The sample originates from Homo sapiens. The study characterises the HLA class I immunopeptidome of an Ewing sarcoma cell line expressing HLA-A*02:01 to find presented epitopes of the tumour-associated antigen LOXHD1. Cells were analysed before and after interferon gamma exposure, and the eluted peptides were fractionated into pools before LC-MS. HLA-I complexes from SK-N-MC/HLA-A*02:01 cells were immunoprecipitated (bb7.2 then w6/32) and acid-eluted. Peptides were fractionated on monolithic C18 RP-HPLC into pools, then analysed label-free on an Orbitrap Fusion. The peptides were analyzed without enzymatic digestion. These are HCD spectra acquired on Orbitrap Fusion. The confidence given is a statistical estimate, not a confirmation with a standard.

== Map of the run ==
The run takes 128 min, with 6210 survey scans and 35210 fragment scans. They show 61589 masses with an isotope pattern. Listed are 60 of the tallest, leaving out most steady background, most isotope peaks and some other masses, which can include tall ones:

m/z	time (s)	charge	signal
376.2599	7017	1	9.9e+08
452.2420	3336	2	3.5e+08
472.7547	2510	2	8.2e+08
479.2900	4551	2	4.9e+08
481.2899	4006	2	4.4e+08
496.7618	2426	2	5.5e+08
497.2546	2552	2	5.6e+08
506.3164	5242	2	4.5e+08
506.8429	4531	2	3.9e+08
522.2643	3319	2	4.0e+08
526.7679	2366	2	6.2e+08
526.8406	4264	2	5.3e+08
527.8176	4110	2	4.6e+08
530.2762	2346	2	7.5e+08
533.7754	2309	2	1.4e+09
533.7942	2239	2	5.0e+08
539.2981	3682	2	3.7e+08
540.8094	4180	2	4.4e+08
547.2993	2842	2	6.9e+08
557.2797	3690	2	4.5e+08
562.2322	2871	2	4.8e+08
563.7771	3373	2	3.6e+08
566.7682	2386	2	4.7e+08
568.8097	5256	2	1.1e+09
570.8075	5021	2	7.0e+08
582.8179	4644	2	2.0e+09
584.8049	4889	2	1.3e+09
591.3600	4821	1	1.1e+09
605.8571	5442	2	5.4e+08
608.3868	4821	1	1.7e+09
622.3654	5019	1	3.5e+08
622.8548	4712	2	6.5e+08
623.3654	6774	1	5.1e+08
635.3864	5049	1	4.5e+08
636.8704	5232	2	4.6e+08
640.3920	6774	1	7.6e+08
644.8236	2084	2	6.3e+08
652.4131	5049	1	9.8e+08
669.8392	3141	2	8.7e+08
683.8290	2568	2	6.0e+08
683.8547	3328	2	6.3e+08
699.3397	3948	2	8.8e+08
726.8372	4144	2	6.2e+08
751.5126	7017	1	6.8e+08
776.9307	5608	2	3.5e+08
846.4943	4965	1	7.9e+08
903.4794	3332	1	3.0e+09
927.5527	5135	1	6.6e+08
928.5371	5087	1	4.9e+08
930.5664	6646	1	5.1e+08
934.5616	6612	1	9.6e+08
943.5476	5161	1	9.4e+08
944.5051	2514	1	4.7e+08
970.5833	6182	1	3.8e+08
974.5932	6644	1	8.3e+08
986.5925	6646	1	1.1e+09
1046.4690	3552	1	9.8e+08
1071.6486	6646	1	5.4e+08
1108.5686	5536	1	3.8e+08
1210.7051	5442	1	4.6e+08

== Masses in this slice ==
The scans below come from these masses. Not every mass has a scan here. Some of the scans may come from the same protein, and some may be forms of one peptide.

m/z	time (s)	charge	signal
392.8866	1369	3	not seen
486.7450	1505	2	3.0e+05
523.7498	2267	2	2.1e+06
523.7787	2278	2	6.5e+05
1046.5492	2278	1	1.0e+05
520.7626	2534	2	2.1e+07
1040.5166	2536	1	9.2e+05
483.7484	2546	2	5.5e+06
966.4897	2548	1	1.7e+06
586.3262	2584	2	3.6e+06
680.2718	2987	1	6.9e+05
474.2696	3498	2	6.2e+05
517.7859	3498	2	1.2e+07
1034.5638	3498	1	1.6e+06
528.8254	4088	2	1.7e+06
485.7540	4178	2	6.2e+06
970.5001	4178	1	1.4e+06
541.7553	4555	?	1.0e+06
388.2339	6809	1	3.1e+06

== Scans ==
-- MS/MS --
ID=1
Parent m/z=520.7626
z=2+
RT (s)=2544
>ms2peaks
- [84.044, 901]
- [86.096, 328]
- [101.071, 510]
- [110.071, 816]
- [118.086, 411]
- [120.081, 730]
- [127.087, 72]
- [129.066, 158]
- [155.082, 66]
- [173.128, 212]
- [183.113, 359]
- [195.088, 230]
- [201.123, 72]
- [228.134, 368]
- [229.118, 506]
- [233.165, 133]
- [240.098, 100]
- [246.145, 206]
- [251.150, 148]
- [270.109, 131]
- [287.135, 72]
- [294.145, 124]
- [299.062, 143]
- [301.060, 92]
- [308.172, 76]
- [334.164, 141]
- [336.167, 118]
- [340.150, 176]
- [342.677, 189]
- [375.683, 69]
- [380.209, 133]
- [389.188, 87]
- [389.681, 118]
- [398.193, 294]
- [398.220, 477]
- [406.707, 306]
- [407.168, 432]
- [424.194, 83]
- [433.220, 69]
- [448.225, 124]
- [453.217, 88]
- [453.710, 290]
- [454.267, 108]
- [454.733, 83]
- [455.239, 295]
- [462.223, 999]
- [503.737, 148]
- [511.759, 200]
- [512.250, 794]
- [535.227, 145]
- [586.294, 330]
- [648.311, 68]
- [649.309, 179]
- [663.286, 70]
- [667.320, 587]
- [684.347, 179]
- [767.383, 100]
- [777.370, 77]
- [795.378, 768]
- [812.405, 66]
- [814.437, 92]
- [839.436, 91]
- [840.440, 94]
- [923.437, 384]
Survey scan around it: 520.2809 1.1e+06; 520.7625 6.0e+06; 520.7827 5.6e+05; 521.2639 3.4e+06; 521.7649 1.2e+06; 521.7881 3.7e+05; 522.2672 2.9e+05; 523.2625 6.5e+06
Ions assigned:
ion	m/z
imm(Q-NH3)	84.044
imm(L/I)	86.096
imm(Q)	101.071
imm(H)	110.071
y(1)	118.086
imm(F)	120.081
GP-CO internal	127.087
GP internal	155.082
HG internal	195.088
y(2)-H2O	228.134
y(2)-NH3	229.118
a(2)	233.165
y(2)	246.145
LH internal	251.150
GPD internal	270.109
LHG internal	308.172
b(6) 2+	334.164
b(3)-H2O	380.209
b(7)-H2O 2+	389.188
b(7)-NH3 2+	389.681
b(7) 2+	398.193
b(3)	398.220
HGPD internal	407.168
b(8)-H2O 2+	453.217
b(8)-NH3 2+	453.710
b(4)	455.239
b(8) 2+	462.223
precursor-H2O 2+	511.759
precursor-NH3 2+	512.250
b(6)-H2O	649.309
b(6)	667.320
a(7)	767.383
b(7)-H2O	777.370
b(7)	795.378
b(8)	923.437
Likeliest peptide: FLHGPDQQV
Probability: 99%

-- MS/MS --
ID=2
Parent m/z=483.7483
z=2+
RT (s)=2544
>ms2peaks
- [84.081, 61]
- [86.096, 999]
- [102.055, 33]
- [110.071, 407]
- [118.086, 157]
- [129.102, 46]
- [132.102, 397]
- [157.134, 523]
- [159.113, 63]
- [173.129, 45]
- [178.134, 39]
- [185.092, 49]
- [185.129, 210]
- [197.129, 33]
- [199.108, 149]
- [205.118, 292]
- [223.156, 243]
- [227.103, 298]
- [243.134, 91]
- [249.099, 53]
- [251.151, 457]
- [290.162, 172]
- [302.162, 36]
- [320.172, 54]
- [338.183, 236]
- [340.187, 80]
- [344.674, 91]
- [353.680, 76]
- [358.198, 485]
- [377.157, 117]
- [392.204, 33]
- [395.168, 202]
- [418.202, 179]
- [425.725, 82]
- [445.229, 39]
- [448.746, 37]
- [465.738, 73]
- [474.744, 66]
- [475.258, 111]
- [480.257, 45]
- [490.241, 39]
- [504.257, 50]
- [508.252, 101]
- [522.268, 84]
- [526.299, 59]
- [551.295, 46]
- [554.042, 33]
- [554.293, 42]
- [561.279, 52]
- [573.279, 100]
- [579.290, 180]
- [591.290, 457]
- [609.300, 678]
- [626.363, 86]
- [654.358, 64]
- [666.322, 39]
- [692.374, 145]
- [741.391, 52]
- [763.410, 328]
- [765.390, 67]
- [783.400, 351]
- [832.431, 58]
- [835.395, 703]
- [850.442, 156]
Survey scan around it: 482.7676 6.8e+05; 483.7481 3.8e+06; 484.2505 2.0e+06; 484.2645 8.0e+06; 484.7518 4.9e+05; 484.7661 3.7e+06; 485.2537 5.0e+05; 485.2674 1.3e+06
Ions assigned:
ion	m/z
imm(L/I)	86.096
imm(E)	102.055
imm(H)	110.071
y(1)	132.102
SP internal	185.092
PE-CO internal	199.108
a(2)	223.156
PE internal	227.103
y(2)-H2O	243.134
b(2)	251.151
b(3)-H2O	320.172
b(3)	338.183
y(3)-H2O	340.187
b(7)-H2O 2+	344.674
b(7) 2+	353.680
y(3)	358.198
b(8) 2+	418.202
y(4)	445.229
precursor-H2O 2+	474.744
b(5)-H2O	504.257
b(5)	522.268
b(6)-H2O	591.290
b(6)	609.300
b(8)	835.395
Likeliest peptide: HLSPSSPEI
Probability: 99%
Probable co-eluting peptide: ALEQHIASV [z=2] - y(1) 118.086, b(2) 185.129, y(2) 205.118, y(5) 526.299, b(5) 579.290, y(6) 654.358, b(6) 692.374, b(7) 763.410, y(7) 783.400, b(8) 850.442

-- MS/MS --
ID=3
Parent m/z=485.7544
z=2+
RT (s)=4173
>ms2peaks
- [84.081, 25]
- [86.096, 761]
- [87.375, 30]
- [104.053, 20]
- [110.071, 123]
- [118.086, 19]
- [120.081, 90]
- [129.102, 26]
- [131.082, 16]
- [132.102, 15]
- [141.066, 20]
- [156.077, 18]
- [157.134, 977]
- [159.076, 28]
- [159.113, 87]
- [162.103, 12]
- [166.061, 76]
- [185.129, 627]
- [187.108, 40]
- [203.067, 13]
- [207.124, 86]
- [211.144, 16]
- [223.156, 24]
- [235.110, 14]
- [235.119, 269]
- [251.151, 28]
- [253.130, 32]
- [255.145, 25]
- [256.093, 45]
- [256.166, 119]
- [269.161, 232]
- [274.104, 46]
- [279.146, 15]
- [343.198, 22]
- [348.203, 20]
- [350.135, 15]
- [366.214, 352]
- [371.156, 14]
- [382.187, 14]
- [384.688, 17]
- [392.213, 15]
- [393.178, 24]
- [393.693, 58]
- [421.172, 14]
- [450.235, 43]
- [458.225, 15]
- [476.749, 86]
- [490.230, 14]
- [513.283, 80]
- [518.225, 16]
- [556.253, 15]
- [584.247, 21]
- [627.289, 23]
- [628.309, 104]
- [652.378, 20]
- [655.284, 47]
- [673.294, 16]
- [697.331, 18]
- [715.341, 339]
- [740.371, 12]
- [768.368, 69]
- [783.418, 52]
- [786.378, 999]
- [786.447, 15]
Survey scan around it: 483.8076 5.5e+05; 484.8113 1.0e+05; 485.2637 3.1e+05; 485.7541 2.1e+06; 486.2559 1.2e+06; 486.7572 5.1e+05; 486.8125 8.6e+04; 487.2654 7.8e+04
Ions assigned:
ion	m/z
imm(L/I)	86.096
imm(H)	110.071
imm(F)	120.081
AS-CO internal	131.082
y(1)	132.102
AS-H2O internal	141.066
a(2)	157.134
AS internal	159.076
b(2)	185.129
SD internal	203.067
PH-CO internal	207.124
PH internal	235.119
y(2)-H2O	251.151
ASD-H2O internal	256.093
b(3)	256.166
y(2)	269.161
ASD internal	274.104
b(4)	343.198
y(3)-H2O	348.203
SDF internal	350.135
y(3)	366.214
FPH internal	382.187
y(7)-H2O 2+	384.688
y(7) 2+	393.693
ASDF internal	421.172
y(8) 2+	450.235
b(5)	458.225
precursor-H2O 2+	476.749
y(4)	513.283
y(5)	628.309
y(6)-H2O	697.331
y(6)	715.341
y(7)-H2O	768.368
y(7)	786.378
Likeliest peptide: ALASDFPHI
Probability: 99%

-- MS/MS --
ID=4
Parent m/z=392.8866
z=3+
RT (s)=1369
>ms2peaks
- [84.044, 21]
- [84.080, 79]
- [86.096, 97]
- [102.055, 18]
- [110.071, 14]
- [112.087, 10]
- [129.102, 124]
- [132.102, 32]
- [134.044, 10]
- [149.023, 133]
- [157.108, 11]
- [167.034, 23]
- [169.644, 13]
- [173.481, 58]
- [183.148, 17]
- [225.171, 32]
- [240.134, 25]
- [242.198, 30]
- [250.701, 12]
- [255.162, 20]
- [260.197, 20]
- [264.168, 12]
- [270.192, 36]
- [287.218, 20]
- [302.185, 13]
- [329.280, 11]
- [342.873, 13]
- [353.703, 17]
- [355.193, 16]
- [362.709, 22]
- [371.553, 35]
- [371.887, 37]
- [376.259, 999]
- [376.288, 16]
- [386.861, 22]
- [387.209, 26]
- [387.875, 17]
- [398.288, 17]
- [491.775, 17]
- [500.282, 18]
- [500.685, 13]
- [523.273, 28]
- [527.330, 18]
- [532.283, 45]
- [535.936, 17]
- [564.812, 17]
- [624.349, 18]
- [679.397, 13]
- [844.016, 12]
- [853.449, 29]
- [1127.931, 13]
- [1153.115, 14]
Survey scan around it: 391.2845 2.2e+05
Ions assigned:
ion	m/z
imm(E-H2O)	84.044
imm(K-NH3)	84.080
imm(L/I)	86.096
imm(E)	102.055
imm(R-NH3)	112.087
y(1)	132.102
a(2)	242.198
b(4)-H2O 2+	255.162
y(2)	260.197
b(4) 2+	264.168
b(2)	270.192
precursor-CH4SO 3+	371.553
precursor-CH4SO 3+ M+1	371.887
precursor-NH3 3+	387.209
b(3)	398.288
b(8) 2+	523.273
b(4)	527.330
b(5)-NH3	624.349
b(7)-CH4SO	853.449
Likeliest peptide: RLKENM[Oxidation]EKL
Probability: 85%
Close rivals: anything else [15%]

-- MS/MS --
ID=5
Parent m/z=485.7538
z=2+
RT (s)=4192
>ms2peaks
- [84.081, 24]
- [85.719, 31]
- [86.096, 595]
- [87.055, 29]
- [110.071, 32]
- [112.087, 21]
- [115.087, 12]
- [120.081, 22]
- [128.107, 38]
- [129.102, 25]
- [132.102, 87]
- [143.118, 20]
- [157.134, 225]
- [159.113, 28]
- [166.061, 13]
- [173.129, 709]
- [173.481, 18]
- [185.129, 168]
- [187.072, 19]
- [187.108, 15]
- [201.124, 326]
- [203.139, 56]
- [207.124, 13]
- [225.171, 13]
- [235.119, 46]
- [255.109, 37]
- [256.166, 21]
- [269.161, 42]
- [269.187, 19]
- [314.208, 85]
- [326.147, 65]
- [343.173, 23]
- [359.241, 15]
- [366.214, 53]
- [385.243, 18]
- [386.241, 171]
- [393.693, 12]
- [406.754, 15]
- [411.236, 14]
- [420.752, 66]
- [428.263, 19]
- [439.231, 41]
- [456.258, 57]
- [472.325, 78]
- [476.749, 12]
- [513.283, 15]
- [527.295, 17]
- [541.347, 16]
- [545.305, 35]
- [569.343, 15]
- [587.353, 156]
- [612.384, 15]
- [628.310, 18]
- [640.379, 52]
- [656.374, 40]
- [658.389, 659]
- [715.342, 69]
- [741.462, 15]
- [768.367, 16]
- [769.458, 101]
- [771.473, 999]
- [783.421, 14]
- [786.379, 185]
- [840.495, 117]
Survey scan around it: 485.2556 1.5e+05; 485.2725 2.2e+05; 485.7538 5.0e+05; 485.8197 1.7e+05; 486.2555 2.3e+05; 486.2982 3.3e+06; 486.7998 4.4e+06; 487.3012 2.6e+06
The same precursor as scan 3 and at about the same time. Shared peaks include that scan's y(1), y(2), y(3), y(4), y(5), y(6), y(7) and y(7) 2+.
Ions assigned:
ion	m/z
imm(L/I)	86.096
imm(H)	110.071
imm(F)	120.081
y(1)	132.102
a(2)	157.134
b(2)	185.129
b(3)	256.166
y(2)	269.161
y(3)	366.214
y(7) 2+	393.693
precursor-H2O 2+	476.749
y(4)	513.283
y(5)	628.310
y(6)	715.342
y(7)-H2O	768.367
y(7)	786.379
Likeliest peptide: ALASDFPHI
Probability: 99%
Probable co-eluting peptide: SIIADRIAL [z=2] - b(2) 201.124, y(2) 203.139, b(3) 314.208, b(4) 385.243, y(4) 472.325, y(5) 587.353, b(6) 656.374, y(6) 658.389, b(7) 769.458, y(7) 771.473, b(8) 840.495

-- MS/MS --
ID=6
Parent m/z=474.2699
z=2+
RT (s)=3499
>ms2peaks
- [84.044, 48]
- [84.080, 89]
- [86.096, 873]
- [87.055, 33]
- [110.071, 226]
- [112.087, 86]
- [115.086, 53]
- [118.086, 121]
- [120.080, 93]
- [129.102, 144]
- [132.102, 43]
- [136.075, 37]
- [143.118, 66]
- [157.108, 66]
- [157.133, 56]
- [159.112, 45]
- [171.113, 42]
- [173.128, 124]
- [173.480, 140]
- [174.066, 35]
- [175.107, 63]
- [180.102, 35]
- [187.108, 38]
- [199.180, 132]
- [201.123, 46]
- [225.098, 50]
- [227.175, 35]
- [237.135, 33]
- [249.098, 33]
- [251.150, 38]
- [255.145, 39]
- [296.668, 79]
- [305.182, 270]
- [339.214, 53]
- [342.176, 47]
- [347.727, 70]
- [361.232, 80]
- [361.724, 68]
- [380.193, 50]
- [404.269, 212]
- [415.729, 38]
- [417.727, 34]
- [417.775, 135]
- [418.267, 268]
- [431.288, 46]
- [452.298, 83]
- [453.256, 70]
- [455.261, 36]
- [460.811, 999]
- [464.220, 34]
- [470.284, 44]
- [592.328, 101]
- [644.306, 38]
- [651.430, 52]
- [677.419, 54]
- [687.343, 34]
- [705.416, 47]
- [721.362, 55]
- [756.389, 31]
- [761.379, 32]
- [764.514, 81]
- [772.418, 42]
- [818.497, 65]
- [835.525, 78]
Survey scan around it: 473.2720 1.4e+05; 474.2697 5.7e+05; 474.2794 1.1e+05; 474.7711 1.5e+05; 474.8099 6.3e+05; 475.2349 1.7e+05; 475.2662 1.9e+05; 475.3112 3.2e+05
Ions assigned:
ion	m/z
imm(E-H2O)	84.044
imm(L/I)	86.096
imm(H)	110.071
y(1)	118.086
a(2)	199.180
b(2)	227.175
y(2)-H2O	237.135
y(2)	255.145
y(3)	342.176
LEH internal	380.193
b(7) 2+	415.729
y(7) 2+	417.727
y(4)	455.261
y(6)	721.362
Likeliest peptide: LLEHLSHV
Probability: 98%

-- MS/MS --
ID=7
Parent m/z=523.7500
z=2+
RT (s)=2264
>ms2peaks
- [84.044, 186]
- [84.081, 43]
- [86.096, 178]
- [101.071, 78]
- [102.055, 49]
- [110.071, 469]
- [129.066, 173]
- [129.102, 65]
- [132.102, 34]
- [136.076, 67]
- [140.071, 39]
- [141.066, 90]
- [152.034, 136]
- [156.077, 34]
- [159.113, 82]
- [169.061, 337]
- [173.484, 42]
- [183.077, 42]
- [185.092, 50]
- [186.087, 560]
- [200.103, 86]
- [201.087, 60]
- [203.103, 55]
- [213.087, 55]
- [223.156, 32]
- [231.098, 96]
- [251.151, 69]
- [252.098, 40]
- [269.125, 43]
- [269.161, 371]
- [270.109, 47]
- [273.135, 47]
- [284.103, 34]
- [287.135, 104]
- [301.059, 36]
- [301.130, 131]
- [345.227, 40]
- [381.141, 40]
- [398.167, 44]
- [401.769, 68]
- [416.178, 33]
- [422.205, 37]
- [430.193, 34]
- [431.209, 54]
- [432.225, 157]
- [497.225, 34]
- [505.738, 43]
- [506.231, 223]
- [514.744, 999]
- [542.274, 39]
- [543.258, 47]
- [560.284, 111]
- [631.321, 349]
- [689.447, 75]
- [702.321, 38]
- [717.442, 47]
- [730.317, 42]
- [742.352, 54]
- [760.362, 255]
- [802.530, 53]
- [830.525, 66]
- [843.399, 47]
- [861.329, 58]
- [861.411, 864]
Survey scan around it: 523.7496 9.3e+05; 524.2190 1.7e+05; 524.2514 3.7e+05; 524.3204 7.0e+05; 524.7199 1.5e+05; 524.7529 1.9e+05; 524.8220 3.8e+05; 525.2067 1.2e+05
Ions assigned:
ion	m/z
imm(E-H2O)	84.044
imm(L/I)	86.096
imm(Q)	101.071
imm(E)	102.055
imm(H)	110.071
y(1)	132.102
imm(Y)	136.076
b(2)-NH3	169.061
EA-H2O internal	183.077
b(2)	186.087
AQ internal	200.103
EA internal	201.087
TE-CO internal	203.103
TE-H2O internal	213.087
TE internal	231.098
y(2)-H2O	251.151
b(3)-H2O	269.125
y(2)	269.161
b(3)-NH3	270.109
YH-CO internal	273.135
b(3)	287.135
YH internal	301.130
b(4)-H2O	398.167
b(4)	416.178
y(7)-H2O 2+	422.205
QTEA internal	430.193
y(7) 2+	431.209
y(3)	432.225
precursor-H2O 2+	514.744
y(4)-H2O	542.274
y(4)-NH3	543.258
y(4)	560.284
y(5)	631.321
y(6)-H2O	742.352
y(6)	760.362
y(7)-H2O	843.399
y(7)	861.411
Likeliest peptide: GQTEAQYHL
Probability: 99%

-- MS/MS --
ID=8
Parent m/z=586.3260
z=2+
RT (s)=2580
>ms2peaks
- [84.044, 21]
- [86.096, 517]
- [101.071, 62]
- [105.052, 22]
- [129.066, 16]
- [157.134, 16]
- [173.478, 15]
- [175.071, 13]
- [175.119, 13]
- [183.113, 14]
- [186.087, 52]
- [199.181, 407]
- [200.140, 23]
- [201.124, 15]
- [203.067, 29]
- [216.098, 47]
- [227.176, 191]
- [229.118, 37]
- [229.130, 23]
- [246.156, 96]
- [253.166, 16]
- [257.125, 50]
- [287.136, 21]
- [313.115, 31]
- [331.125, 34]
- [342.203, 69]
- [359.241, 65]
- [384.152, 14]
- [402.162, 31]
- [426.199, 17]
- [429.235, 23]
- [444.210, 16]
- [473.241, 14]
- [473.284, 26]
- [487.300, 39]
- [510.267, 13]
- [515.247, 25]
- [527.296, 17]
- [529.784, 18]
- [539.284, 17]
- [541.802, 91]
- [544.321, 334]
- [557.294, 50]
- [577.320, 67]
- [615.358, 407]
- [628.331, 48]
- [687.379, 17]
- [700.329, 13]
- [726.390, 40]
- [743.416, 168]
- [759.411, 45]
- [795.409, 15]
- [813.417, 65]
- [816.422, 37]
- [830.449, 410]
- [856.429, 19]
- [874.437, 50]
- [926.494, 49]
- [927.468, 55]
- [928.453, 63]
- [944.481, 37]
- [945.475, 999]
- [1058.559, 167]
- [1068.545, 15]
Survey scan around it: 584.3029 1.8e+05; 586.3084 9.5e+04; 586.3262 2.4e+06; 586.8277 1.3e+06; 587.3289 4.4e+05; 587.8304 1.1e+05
Ions assigned:
ion	m/z
imm(Q-NH3)	84.044
imm(L/I)	86.096
imm(Q)	101.071
AG internal	129.066
DS-CO internal	175.071
GQ internal	186.087
a(2)	199.181
LD-CO internal	201.124
DS internal	203.067
SQ internal	216.098
b(2)	227.176
LD internal	229.118
y(2)-NH3	229.130
y(2)	246.156
QAG internal	257.125
SQA internal	287.136
DSQ-H2O internal	313.115
DSQ internal	331.125
b(3)	342.203
y(3)	359.241
DSQA internal	402.162
b(4)	429.235
LDSQ internal	444.210
y(9) 2+	473.241
y(4)	487.300
y(5)-NH3	527.296
y(10) 2+	529.784
b(5)-H2O	539.284
b(10) 2+	541.802
y(5)	544.321
b(5)	557.294
precursor-H2O 2+	577.320
y(6)	615.358
b(6)	628.331
y(7)-NH3	726.390
y(7)	743.416
b(8)	813.417
y(8)	830.449
b(9)	926.494
y(9)-H2O	927.468
y(9)-NH3	928.453
y(9)	945.475
y(10)	1058.559
Likeliest peptide: ILDSQAGQIRA
Probability: 99%

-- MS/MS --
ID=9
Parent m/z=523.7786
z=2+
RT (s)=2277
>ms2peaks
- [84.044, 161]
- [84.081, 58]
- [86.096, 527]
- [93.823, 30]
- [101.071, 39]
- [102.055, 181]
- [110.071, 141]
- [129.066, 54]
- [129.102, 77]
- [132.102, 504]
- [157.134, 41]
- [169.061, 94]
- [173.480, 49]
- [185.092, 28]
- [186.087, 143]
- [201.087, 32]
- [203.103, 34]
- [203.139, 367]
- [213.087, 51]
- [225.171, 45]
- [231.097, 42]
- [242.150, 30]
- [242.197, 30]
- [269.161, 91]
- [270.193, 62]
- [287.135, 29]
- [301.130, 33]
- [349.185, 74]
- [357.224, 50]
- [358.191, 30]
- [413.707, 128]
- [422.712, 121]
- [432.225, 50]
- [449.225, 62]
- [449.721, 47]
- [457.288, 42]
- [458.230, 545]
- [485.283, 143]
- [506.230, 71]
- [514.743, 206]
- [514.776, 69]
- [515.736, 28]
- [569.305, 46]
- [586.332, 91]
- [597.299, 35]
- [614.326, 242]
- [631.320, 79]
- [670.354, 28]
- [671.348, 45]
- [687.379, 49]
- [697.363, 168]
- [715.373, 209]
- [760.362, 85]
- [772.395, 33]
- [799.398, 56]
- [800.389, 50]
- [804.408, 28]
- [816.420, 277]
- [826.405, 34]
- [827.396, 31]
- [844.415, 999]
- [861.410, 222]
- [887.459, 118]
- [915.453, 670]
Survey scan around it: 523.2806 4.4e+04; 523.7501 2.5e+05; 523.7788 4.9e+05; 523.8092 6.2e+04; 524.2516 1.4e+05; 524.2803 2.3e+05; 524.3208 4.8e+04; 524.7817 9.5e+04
Ions assigned:
ion	m/z
imm(E-H2O)	84.044
imm(L/I)	86.096
imm(Q)	101.071
imm(E)	102.055
y(1)	132.102
EA internal	201.087
ET-CO internal	203.103
y(2)	203.139
ET-H2O internal	213.087
ET internal	231.097
a(2)	242.197
b(2)	270.193
b(6)-H2O 2+	349.185
b(3)	357.224
b(6) 2+	358.191
b(7)-H2O 2+	413.707
b(7) 2+	422.712
b(8)-H2O 2+	449.225
b(8)-NH3 2+	449.721
a(4)	457.288
b(8) 2+	458.230
b(4)	485.283
precursor-H2O 2+	514.776
a(5)	586.332
b(5)-NH3	597.299
b(5)	614.326
a(6)	687.379
b(6)-H2O	697.363
b(6)	715.373
a(7)	816.420
b(7)-H2O	826.405
b(7)-NH3	827.396
b(7)	844.415
a(8)	887.459
b(8)	915.453
Likeliest peptide: RLSQETEAL
Probability: 99%
Probable co-eluting peptide: GQTEAQYHL [z=2] - b(2) 186.087, y(2) 269.161, b(3) 287.135, y(3) 432.225, y(5) 631.320, y(6) 760.362, y(7) 861.410

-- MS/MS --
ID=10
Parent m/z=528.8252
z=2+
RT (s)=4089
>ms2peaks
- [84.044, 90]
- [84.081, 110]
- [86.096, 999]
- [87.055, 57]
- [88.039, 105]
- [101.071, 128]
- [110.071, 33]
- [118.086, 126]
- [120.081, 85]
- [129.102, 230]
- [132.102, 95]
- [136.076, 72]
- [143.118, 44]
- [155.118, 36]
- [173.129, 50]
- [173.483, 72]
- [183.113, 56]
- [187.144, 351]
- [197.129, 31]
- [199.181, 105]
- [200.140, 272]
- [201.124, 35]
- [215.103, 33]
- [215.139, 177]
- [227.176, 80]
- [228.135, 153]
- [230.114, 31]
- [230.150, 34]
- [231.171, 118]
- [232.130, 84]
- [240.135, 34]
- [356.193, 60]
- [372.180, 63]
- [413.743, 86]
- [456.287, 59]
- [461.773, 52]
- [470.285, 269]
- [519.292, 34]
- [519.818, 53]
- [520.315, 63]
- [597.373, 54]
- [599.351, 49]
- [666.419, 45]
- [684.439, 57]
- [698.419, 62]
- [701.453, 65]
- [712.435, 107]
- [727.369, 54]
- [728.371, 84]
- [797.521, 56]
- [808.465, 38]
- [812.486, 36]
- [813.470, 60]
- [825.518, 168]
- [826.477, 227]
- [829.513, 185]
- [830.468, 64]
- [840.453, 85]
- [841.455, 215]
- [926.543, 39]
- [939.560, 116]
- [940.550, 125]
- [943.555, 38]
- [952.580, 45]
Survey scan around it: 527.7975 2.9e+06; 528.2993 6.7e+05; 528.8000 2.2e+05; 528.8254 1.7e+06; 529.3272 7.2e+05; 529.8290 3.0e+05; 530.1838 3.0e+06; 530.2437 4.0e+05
Ions assigned:
ion	m/z
imm(Q-NH3)	84.044
imm(K-NH3)	84.081
imm(L/I)	86.096
a(1)	87.055
imm(Q)	101.071
y(1)	118.086
LT-CO internal	187.144
LT-H2O internal	197.129
a(2)	200.140
LT internal	215.139
b(2)	228.135
TQ internal	230.114
y(2)	231.171
b(3)	356.193
b(7) 2+	413.743
b(8)-NH3 2+	461.773
b(8) 2+	470.285
precursor-H2O 2+	519.818
precursor-NH3 2+	520.315
b(5)	597.373
b(6)	698.419
y(6)	701.453
b(7)-H2O	808.465
y(7)-NH3	812.486
b(7)	826.477
y(7)	829.513
b(8)	939.560
Likeliest peptide: NLQKLTQLV
Probability: 99%

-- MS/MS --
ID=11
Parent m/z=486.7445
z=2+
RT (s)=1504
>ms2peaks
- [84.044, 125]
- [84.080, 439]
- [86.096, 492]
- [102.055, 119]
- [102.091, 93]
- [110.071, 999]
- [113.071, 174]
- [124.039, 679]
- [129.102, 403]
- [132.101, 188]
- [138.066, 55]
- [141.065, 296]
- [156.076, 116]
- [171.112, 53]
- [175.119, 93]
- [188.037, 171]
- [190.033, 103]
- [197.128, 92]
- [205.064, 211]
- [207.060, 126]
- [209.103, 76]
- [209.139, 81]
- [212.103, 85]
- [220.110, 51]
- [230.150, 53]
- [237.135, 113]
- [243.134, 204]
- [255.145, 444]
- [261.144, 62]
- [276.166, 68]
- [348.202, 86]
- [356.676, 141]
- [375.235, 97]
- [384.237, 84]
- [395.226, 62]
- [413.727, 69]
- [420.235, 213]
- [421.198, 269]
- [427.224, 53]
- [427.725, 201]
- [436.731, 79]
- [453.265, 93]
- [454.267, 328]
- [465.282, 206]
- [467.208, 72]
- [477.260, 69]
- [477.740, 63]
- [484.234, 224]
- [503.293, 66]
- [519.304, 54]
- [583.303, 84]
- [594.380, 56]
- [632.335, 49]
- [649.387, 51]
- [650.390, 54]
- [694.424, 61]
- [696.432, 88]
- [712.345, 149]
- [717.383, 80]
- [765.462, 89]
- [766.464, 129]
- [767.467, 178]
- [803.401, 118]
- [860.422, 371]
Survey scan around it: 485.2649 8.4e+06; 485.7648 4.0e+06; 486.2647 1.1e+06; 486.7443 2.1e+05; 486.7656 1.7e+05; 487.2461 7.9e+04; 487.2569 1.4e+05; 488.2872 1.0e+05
Ions assigned:
ion	m/z
imm(E-H2O)	84.044
imm(K-NH3)	84.080
imm(L/I)	86.096
imm(E)	102.055
imm(H)	110.071
y(1)	132.101
y(2)-H2O	243.134
y(2)	261.144
b(6) 2+	356.676
b(4)-CH4SO	420.235
b(7) 2+	421.198
b(4)-NH3	467.208
precursor-H2O 2+	477.740
b(4)	484.234
b(5)-CH4SO	519.304
b(5)	583.303
b(6)	712.345
Likeliest peptide: KM[Oxidation]AHVEEL
Probability: 75%
Close rivals: anything else [25%]

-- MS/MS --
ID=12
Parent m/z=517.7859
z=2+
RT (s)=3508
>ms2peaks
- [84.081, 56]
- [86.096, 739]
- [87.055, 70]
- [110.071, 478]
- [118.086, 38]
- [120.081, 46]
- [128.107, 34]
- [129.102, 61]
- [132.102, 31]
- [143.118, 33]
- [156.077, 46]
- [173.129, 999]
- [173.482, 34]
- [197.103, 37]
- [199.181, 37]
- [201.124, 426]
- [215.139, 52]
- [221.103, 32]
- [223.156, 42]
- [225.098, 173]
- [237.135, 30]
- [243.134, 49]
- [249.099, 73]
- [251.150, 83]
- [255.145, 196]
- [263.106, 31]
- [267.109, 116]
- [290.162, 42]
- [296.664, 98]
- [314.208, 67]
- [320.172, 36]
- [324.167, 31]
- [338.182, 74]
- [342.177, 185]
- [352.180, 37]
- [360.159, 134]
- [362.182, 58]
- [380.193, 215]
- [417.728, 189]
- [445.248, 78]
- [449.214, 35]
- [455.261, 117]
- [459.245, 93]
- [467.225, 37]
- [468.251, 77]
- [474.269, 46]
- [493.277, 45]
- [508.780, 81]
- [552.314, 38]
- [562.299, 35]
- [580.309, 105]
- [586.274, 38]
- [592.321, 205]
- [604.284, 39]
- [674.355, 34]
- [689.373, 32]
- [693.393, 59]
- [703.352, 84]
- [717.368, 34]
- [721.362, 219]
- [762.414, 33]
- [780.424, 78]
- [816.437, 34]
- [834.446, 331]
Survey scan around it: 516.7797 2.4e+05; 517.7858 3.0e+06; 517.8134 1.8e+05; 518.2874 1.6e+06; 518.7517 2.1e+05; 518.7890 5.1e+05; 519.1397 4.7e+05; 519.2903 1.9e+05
Relative to scan 6, this peptide measures about 87.03 Da heavier. Recurring here: scan 6's y(1), y(2), y(3), y(4), y(6) and y(7) 2+. Moved by the same mass, divided by the ion's charge: scan 6's b(2) to 314.208 (b(3) here), b(7) 2+ to 459.245 (b(8) 2+ here).
Ions assigned:
ion	m/z
imm(L/I)	86.096
imm(H)	110.071
y(1)	118.086
a(2)	173.129
SH-CO internal	197.103
b(2)	201.124
LE-CO internal	215.139
HL-CO internal	223.156
SH internal	225.098
y(2)-H2O	237.135
LE internal	243.134
EH-H2O internal	249.099
HL internal	251.150
y(2)	255.145
EH internal	267.109
y(5) 2+	296.664
b(3)	314.208
HLS-H2O internal	320.172
y(3)-H2O	324.167
HLS internal	338.182
y(3)	342.177
y(6)-H2O 2+	352.180
LEH-H2O internal	362.182
LEH internal	380.193
y(7) 2+	417.728
y(4)	455.261
b(8) 2+	459.245
EHLS internal	467.225
y(8) 2+	474.269
LLEH internal	493.277
precursor-H2O 2+	508.780
a(5)	552.314
b(5)-H2O	562.299
b(5)	580.309
y(5)	592.321
b(6)	693.393
y(6)-H2O	703.352
y(6)	721.362
b(7)-H2O	762.414
b(7)	780.424
y(7)-H2O	816.437
y(7)	834.446
Likeliest peptide: SLLEHLSHV
Probability: 99%

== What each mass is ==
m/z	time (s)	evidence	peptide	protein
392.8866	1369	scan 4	RLKENM[Oxidation]EKL	MYO18A
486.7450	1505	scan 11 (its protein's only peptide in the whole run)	KM[Oxidation]AHVEEL (uncertain)	ZC4H2, if the peptide is right (rests on one peptide)
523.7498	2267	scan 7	GQTEAQYHL	EIF2AK1
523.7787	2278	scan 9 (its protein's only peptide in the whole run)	RLSQETEAL	NUCB1 (rests on one peptide)
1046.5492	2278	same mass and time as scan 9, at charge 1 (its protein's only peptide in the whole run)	RLSQETEAL	NUCB1 (rests on one peptide)
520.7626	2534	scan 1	FLHGPDQQV	EIF2AK1
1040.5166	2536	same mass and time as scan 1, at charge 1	FLHGPDQQV	EIF2AK1
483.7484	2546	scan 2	HLSPSSPEI	CCDC91
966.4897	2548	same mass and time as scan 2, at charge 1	HLSPSSPEI	CCDC91
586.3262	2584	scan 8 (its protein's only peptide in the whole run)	ILDSQAGQIRA	PHLDB1 (rests on one peptide)
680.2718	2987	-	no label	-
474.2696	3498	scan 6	LLEHLSHV	EIF2AK1
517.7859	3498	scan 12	SLLEHLSHV	EIF2AK1
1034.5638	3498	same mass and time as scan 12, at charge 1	SLLEHLSHV	EIF2AK1
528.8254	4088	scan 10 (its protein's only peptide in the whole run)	NLQKLTQLV	MTX3 (rests on one peptide)
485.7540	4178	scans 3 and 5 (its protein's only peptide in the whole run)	ALASDFPHI	GPATCH2L (rests on one peptide)
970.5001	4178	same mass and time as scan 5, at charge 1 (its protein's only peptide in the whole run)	ALASDFPHI	GPATCH2L (rests on one peptide)
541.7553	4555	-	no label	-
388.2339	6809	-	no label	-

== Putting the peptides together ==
- Scans 1, 6, 7 and 12: 4 peptides of Eukaryotic translation initiation factor 2-alpha kinase 1 (EIF2AK1, Q9BQI3). These scans cover residues 71-79, 370-378 and 449-457 of its 630 residues.